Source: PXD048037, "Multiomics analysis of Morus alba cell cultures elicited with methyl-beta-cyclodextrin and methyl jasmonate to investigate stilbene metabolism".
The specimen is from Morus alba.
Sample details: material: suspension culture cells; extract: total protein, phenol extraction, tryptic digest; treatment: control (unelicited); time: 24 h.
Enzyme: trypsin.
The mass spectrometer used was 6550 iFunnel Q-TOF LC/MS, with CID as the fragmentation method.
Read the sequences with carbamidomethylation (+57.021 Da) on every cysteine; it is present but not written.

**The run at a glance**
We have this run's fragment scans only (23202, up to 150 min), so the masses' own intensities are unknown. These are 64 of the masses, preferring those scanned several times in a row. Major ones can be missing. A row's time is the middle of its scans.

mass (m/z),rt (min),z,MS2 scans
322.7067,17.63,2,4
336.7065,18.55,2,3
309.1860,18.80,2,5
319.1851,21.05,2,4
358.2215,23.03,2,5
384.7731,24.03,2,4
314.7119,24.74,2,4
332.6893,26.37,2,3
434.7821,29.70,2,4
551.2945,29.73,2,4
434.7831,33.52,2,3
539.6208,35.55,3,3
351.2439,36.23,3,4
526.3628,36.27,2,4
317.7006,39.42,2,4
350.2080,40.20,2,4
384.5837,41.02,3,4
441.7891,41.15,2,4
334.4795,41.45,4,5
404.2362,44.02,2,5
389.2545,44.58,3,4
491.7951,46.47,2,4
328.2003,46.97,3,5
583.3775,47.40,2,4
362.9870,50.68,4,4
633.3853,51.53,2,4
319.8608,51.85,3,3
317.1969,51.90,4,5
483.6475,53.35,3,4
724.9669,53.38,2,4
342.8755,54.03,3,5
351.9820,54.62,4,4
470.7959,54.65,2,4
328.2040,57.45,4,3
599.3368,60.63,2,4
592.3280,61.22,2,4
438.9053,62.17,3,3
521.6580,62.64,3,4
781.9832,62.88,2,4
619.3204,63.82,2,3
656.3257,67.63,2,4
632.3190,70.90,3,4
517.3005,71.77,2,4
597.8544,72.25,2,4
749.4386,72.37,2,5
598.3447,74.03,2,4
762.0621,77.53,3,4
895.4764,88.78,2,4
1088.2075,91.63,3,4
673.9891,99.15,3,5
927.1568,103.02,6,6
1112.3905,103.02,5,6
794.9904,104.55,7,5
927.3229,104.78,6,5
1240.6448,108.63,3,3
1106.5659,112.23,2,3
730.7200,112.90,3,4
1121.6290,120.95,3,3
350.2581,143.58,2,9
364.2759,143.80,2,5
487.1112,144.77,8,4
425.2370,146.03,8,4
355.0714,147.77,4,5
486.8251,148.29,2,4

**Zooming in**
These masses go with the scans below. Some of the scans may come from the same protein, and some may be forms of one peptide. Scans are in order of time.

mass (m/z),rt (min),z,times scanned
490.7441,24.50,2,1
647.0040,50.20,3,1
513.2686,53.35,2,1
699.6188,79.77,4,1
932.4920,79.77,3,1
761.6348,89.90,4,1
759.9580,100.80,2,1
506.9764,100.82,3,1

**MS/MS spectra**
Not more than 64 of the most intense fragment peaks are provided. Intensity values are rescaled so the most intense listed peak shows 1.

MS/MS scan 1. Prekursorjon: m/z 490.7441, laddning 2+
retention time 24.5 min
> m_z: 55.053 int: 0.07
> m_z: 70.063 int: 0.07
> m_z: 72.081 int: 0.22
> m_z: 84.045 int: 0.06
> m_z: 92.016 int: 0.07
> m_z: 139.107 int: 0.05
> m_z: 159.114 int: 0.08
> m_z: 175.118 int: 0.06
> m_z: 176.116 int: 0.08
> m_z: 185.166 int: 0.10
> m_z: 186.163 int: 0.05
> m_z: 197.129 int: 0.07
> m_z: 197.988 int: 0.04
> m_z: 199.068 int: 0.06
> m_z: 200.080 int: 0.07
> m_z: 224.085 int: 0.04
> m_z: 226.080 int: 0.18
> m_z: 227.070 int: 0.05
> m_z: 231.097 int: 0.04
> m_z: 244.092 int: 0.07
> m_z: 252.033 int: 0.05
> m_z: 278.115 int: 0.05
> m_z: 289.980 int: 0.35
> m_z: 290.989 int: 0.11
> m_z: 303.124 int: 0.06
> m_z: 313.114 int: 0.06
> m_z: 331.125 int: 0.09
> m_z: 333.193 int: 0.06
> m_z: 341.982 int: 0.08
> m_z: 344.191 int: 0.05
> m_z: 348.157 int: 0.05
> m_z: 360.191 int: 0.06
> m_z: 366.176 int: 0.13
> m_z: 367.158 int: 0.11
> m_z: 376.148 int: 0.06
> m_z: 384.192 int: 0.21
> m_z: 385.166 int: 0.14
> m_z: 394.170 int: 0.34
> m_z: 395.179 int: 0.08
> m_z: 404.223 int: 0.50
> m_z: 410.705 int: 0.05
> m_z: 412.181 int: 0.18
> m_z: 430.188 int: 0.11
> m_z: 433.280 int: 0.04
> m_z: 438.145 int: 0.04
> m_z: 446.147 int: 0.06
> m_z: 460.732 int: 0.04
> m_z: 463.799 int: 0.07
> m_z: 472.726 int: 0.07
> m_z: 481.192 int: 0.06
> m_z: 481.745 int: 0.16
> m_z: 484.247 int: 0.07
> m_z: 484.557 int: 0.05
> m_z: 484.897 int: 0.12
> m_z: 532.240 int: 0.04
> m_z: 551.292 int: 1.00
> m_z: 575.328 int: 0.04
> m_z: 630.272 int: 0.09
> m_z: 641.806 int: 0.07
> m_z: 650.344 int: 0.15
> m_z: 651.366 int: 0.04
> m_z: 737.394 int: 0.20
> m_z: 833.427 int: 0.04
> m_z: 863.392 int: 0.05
Rank 1: ENSVFASAR - near certain
Source protein: SHSP domain-containing protein (L484_000756, W9R7P7, Morus notabilis)
Identified fragments:
* 72.081 = immonium V
* 84.045 = immonium E-18
* 175.118 = y1
* 226.080 = b2-18
* 227.070 = b2-17
* 244.092 = b2
* 303.124 = a3
* 313.114 = b3-18
* 331.125 = b3
* 333.193 = y3
* 360.191 = y7-18^2+
* 404.223 = y4
* 412.181 = b4-18
* 430.188 = b4
* 481.745 = precursor-18^2+
* 551.292 = y5
* 737.394 = y7
* 833.427 = y8-18

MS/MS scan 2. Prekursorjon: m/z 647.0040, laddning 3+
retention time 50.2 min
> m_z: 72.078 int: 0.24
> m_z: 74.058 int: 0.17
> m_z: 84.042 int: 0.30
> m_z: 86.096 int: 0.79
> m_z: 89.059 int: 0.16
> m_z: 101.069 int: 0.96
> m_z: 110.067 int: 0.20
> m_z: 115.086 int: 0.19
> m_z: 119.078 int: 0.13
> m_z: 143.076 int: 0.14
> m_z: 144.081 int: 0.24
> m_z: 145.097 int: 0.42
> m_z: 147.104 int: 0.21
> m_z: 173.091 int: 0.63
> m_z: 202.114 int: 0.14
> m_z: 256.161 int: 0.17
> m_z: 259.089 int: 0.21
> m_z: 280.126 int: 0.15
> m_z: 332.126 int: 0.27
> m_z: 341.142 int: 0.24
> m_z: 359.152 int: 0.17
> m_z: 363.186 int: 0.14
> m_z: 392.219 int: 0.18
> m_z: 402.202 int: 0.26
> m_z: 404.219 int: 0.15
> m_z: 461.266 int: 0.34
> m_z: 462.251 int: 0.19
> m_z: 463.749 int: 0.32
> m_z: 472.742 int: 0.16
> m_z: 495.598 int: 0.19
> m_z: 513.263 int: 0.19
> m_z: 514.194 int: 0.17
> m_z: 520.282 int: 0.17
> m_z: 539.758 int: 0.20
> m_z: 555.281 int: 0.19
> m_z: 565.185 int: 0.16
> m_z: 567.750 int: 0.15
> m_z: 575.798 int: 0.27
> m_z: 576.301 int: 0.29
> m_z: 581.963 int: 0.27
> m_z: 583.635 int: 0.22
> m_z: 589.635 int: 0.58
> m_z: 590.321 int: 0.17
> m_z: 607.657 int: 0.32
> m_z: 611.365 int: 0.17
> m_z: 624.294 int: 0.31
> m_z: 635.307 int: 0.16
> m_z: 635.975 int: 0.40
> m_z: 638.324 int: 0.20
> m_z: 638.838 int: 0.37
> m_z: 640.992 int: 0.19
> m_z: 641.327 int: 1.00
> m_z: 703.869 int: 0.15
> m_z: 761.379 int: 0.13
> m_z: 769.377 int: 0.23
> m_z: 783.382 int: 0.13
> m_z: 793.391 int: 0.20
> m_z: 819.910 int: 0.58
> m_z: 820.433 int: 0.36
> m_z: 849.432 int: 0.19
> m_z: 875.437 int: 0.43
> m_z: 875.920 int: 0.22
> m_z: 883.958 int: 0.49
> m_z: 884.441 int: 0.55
Rank 1: TAQTQEELLAAHLEQEK - likely
Source protein: Nascent polypeptide-associated complex subunit alpha-like protein (L484_002489, W9S3Y1, Morus notabilis), if the peptide is right
Identified fragments:
* 86.096 = immonium L/I
* 145.097 = a2
* 173.091 = b2
* 402.202 = b4
* 404.219 = y3
* 589.635 = y15^3+
* 638.324 = b12-18^2+
* 640.992 = precursor-18^3+
* 641.327 = precursor-17^3+
* 703.869 = b13^2+
* 819.910 = y14^2+
* 875.437 = y15-17^2+
* 883.958 = y15^2+

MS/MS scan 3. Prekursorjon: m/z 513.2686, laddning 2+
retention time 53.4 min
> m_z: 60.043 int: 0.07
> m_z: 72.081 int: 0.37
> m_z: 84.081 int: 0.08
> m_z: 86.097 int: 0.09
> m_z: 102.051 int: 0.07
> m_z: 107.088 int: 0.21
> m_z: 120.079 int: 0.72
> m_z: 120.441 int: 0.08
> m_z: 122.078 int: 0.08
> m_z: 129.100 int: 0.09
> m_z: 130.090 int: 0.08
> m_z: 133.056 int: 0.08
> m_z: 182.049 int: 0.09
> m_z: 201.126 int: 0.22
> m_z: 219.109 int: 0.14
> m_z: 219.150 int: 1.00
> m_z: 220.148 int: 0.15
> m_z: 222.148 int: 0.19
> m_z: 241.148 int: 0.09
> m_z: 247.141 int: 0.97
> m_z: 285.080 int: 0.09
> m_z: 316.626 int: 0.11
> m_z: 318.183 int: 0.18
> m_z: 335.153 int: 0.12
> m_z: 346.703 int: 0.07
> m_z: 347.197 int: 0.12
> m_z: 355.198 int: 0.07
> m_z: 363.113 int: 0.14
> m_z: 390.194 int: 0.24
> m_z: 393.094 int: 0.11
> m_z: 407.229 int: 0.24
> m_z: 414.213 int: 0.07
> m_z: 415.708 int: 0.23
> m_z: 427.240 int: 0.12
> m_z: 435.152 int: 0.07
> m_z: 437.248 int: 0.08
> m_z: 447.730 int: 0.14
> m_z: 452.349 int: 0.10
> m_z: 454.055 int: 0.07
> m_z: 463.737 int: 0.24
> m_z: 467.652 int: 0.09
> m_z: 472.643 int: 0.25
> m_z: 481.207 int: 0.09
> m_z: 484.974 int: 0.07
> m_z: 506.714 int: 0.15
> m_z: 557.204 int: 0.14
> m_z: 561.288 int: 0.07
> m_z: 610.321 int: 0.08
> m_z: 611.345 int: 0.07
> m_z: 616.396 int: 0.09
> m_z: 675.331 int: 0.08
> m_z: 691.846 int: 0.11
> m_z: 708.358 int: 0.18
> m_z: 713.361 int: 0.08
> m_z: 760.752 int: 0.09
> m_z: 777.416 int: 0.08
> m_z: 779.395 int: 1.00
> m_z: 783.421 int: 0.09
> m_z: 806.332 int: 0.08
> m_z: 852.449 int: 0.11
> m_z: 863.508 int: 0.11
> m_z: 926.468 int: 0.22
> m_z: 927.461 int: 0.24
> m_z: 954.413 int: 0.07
Rank 1: VFAFDEVAK - very likely
Source protein: Cytochrome b5, seed isoform (L484_023457, W9RDL9, Morus notabilis)
Identified fragments:
* 72.081 = immonium V
* 84.081 = immonium K-17
* 120.079 = immonium F
* 201.126 = y2-17
* 219.150 = a2
* 247.141 = b2
* 318.183 = b3
* 390.194 = y7^2+
* 463.737 = y8^2+
* 481.207 = internal FAFD
* 561.288 = y5
* 708.358 = y6
* 779.395 = y7
* 926.468 = y8

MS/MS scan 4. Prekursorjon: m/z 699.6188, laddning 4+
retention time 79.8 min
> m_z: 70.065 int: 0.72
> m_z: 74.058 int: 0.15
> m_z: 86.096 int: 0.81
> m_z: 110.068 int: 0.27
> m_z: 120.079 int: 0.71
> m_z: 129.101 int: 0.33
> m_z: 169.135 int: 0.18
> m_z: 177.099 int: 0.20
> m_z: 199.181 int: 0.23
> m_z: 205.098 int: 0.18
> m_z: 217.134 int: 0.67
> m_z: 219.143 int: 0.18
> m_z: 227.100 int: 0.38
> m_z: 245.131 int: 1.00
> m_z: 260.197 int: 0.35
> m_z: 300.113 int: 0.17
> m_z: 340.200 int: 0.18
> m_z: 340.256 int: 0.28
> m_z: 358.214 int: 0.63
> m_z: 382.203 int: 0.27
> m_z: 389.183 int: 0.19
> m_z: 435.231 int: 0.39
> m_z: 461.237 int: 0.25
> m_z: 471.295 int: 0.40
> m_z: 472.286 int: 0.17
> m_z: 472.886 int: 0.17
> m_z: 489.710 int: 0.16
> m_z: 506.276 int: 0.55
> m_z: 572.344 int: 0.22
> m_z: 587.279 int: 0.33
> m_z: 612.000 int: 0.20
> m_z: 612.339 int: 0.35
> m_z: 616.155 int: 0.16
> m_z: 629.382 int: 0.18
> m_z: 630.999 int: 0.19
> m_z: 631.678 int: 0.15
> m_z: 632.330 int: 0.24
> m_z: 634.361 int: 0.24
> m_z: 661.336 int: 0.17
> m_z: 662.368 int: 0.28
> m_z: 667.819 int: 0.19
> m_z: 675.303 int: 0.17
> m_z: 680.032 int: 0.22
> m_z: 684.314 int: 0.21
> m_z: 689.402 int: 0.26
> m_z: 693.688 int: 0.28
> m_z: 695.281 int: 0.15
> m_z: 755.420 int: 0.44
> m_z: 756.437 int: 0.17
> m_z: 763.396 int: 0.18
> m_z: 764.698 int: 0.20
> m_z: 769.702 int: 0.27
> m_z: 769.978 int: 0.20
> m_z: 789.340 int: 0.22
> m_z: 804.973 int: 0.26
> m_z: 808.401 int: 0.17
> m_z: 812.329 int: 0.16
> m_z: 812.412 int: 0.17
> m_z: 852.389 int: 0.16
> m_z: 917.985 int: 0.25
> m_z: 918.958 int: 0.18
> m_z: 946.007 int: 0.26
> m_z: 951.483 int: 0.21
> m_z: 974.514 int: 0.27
Rank 1: IMLLPEDNPNATHIMIATGTGVAPYR - very likely
Source protein: Ferredoxin--NADP reductase, chloroplastic (L484_026009, W9R7S9, Morus notabilis)
Identified fragments:
* 70.065 = immonium P
* 74.058 = immonium T
* 86.096 = immonium L/I
* 110.068 = immonium H
* 217.134 = a2
* 245.131 = b2
* 340.200 = b3-18
* 358.214 = b3
* 382.203 = y7^2+
* 435.231 = y3
* 461.237 = y9^2+
* 471.295 = b4
* 506.276 = y4
* 662.368 = y6
* 763.396 = y7
* 812.412 = b7
* 974.514 = y10-18

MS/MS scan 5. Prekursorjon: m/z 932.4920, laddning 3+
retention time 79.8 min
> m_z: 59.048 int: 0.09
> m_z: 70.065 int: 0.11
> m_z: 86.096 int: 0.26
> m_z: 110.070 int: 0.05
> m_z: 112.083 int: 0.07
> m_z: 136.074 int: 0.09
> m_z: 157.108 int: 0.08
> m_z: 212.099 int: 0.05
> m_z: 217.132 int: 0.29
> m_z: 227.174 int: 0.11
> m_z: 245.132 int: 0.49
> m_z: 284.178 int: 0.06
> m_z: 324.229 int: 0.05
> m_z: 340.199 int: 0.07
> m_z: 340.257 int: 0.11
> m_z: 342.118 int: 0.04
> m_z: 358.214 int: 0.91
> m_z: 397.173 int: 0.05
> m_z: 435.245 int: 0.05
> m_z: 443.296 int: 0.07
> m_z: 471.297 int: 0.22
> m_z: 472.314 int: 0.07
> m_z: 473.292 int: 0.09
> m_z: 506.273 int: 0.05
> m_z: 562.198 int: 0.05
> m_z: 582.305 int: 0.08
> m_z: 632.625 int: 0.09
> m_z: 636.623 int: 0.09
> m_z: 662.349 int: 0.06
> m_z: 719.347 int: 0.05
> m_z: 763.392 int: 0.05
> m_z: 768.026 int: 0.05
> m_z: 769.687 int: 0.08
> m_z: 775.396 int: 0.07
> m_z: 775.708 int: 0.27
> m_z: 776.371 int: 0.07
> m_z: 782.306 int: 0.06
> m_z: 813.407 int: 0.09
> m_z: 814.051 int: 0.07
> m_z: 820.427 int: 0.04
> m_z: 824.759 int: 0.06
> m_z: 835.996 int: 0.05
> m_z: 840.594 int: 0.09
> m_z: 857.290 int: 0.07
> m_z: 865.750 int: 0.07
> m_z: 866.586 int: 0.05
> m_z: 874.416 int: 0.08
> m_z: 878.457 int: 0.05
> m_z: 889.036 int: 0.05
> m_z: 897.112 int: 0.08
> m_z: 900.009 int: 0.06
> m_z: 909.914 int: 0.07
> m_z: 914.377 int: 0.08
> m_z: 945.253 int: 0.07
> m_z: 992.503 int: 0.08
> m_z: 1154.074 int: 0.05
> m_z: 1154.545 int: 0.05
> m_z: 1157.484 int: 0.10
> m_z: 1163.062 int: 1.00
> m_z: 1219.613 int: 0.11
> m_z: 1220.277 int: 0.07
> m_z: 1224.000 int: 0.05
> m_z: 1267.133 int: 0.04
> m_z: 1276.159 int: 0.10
The same neutral mass as scan 4, at another charge and at about the same time. The peaks in common include that scan's b2, b3, b4, y4 and y7.
Rank 1: IMLLPEDNPNATHIMIATGTGVAPYR - toss-up
Source protein: Ferredoxin--NADP reductase, chloroplastic (L484_026009, W9R7S9, Morus notabilis), if the peptide is right
Identified fragments:
* 70.065 = immonium P
* 86.096 = immonium L/I
* 110.070 = immonium H
* 136.074 = immonium Y
* 157.108 = y1-18
* 217.132 = a2
* 227.174 = internal LL
* 245.132 = b2
* 324.229 = internal LLP
* 340.199 = b3-18
* 358.214 = b3
* 471.297 = b4
* 506.273 = y4
* 662.349 = y6
* 763.392 = y7
* 813.407 = y23^3+
* 820.427 = y8
* 878.457 = y17-17^2+
* 992.503 = y10
* 1154.074 = y22-18^2+
* 1154.545 = y22-17^2+
* 1163.062 = y22^2+
* 1219.613 = y23^2+
* 1267.133 = y24-18^2+
* 1276.159 = y24^2+

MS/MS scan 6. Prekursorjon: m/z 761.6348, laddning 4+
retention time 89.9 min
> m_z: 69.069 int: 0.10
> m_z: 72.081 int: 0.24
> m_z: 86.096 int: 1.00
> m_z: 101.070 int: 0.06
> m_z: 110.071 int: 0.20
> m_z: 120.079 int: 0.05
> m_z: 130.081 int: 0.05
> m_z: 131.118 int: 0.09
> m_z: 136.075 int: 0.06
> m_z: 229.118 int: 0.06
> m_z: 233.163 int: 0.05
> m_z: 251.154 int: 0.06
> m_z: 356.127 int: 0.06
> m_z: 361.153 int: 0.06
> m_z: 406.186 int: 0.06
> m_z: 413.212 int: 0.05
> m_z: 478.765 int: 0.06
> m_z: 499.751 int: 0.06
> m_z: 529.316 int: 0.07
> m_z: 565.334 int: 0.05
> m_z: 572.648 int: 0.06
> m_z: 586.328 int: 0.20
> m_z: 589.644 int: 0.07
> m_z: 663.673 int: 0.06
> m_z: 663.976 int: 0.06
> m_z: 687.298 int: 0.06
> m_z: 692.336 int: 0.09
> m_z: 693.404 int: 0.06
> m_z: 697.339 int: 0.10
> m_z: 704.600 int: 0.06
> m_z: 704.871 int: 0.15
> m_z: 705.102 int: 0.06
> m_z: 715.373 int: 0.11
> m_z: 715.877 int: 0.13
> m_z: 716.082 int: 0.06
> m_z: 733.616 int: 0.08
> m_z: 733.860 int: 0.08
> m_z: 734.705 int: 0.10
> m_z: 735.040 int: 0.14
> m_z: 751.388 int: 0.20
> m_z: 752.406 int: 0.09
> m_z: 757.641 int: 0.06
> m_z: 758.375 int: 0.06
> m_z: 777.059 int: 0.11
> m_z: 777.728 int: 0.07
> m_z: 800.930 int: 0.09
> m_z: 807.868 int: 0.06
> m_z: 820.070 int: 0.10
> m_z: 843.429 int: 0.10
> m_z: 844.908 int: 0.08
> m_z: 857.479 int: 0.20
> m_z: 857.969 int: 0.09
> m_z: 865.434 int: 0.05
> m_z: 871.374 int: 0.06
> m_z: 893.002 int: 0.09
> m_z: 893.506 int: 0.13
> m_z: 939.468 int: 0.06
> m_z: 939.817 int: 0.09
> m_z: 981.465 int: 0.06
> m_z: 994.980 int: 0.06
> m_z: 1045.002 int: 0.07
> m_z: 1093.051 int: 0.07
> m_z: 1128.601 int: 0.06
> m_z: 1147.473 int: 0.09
Rank 1: IDMGCHIDGFIAIVAHTHVLQEGPVTGR - very likely
Source protein: ERBB-3 BINDING PROTEIN 1 (L484_012024, W9R290, Morus notabilis)
Identified fragments:
* 72.081 = immonium V
* 86.096 = immonium L/I
* 101.070 = immonium Q
* 110.071 = immonium H
* 120.079 = immonium F
* 229.118 = b2
* 413.212 = y8-18^2+
* 478.765 = y9^2+
* 529.316 = y5
* 586.328 = y6
* 715.373 = y7
* 715.877 = y13^2+
* 751.388 = y14^2+
* 777.059 = b21^3+
* 800.930 = y15^2+
* 820.070 = b22^3+
* 843.429 = y8
* 857.479 = y16^2+
* 893.002 = y17^2+
* 893.506 = y17^2+ iso1
* 994.980 = b18^2+

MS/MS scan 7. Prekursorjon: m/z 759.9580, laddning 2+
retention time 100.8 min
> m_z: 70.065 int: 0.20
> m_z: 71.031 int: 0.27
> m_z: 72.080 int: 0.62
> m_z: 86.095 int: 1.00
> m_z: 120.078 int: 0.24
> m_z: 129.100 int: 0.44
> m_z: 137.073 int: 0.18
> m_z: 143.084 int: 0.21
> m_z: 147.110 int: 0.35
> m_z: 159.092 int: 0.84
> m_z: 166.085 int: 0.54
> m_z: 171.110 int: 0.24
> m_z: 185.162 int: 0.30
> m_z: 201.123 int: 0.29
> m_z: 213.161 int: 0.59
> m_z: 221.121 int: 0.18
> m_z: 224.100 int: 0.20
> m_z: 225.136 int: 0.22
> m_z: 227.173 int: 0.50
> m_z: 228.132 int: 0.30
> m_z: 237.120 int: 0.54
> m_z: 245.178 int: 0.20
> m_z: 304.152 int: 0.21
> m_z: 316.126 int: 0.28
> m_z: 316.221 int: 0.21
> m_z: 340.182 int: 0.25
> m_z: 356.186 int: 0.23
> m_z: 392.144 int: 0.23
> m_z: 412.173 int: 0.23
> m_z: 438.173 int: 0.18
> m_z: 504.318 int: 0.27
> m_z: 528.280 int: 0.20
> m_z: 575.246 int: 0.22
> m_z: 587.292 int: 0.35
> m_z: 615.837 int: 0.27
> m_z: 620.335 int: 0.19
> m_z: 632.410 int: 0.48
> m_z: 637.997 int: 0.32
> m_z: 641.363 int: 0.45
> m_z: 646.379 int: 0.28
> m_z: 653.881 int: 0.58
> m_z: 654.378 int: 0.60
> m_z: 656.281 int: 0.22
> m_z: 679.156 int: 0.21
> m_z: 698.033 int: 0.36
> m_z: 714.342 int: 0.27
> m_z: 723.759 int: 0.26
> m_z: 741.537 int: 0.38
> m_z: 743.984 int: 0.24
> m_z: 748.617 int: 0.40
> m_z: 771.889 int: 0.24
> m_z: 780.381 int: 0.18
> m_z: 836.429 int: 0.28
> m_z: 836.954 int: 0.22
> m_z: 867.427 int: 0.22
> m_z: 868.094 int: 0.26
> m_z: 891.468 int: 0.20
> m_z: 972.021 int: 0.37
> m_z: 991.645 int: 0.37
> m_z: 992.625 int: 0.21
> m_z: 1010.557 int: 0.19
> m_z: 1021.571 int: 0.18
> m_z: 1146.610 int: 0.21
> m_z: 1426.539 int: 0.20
Rank 1: LVWELVFKPLFK - near certain
Source protein: glutathione transferase (L484_009076, W9QLQ7, Morus notabilis)
Identified fragments:
* 70.065 = immonium P
* 72.080 = immonium V
* 86.095 = immonium L/I
* 120.078 = immonium F
* 129.100 = y1-18
* 147.110 = y1
* 159.092 = immonium W
* 185.162 = a2
* 213.161 = b2
* 504.318 = y4
* 528.280 = b4
* 632.410 = y5
* 641.363 = b5
* 653.881 = y10^2+
* 654.378 = y10^2+ iso1
* 991.645 = y8

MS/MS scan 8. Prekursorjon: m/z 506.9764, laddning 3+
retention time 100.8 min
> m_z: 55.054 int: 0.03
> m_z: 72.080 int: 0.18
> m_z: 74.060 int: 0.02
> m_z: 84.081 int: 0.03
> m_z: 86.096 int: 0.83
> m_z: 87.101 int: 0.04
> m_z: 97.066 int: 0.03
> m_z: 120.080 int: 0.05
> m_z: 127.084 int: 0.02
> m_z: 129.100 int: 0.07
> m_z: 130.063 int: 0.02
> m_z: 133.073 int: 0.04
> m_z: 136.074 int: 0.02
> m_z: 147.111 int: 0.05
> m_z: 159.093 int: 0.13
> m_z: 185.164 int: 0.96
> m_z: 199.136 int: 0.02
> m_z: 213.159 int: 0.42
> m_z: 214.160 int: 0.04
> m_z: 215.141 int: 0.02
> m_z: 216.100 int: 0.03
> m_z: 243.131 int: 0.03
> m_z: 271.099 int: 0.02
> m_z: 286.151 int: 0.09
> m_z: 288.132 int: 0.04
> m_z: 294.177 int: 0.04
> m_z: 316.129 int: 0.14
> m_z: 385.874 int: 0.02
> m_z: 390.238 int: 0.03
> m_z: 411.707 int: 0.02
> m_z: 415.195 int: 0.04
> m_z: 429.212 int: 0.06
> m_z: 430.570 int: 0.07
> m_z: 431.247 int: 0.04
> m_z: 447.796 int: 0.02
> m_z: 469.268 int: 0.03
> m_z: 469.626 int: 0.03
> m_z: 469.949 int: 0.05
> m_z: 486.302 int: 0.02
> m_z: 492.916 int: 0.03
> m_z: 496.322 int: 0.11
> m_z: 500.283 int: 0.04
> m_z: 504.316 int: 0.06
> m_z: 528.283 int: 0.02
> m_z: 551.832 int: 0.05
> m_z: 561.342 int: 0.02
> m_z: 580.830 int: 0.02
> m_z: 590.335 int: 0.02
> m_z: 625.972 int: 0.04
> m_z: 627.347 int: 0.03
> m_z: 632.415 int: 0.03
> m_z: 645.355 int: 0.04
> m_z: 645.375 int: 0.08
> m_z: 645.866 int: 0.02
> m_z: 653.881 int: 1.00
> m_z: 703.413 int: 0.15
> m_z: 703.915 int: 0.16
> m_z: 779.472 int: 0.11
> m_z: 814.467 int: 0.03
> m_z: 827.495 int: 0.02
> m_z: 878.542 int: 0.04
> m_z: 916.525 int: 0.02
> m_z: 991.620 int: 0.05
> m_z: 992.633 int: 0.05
The same neutral mass as scan 7, at another charge and at about the same time. Recurring here: that scan's b2, b4, y1, y4, y5 and y10^2+.
Rank 1: LVWELVFKPLFK - near certain
Source protein: glutathione transferase (L484_009076, W9QLQ7, Morus notabilis)
Identified fragments:
* 72.080 = immonium V
* 74.060 = y1^2+
* 84.081 = immonium K-17
* 86.096 = immonium L/I
* 87.101 = immonium L/I iso1
* 120.080 = immonium F
* 129.100 = y1-18
* 147.111 = y1
* 159.093 = immonium W
* 185.164 = a2
* 213.159 = b2
* 243.131 = internal EL
* 286.151 = internal VW
* 288.132 = internal WE-28
* 294.177 = y2
* 316.129 = internal WE
* 390.238 = y6^2+
* 415.195 = internal VWE
* 429.212 = internal WEL
* 486.302 = y4-18
* 496.322 = y8^2+
* 500.283 = a4
* 504.316 = y4
* 528.283 = b4
* 551.832 = y9-18^2+
* 632.415 = y5
* 645.375 = y10-17^2+
* 653.881 = y10^2+
* 703.413 = y11^2+
* 703.915 = y11^2+ iso1
* 779.472 = y6
* 878.542 = y7
* 991.620 = y8

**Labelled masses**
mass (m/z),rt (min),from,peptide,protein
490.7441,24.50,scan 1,ENSVFASAR,SHSP domain-containing protein (W9R7P7)
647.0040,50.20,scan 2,TAQTQEELLAAHLEQEK (uncertain),"Nascent polypeptide-associated complex subunit alpha-like protein (W9S3Y1), if the peptide is right"
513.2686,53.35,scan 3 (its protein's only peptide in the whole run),VFAFDEVAK,"Cytochrome b5, seed isoform (W9RDL9) (rests on one peptide)"
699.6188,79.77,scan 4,IMLLPEDNPNATHIMIATGTGVAPYR,"Ferredoxin--NADP reductase, chloroplastic (W9R7S9)"
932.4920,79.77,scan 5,IMLLPEDNPNATHIMIATGTGVAPYR (uncertain),"Ferredoxin--NADP reductase, chloroplastic (W9R7S9), if the peptide is right"
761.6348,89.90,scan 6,IDMGCHIDGFIAIVAHTHVLQEGPVTGR,ERBB-3 BINDING PROTEIN 1 (W9R290)
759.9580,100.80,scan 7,LVWELVFKPLFK,glutathione transferase (W9QLQ7)
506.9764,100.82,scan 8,LVWELVFKPLFK,glutathione transferase (W9QLQ7)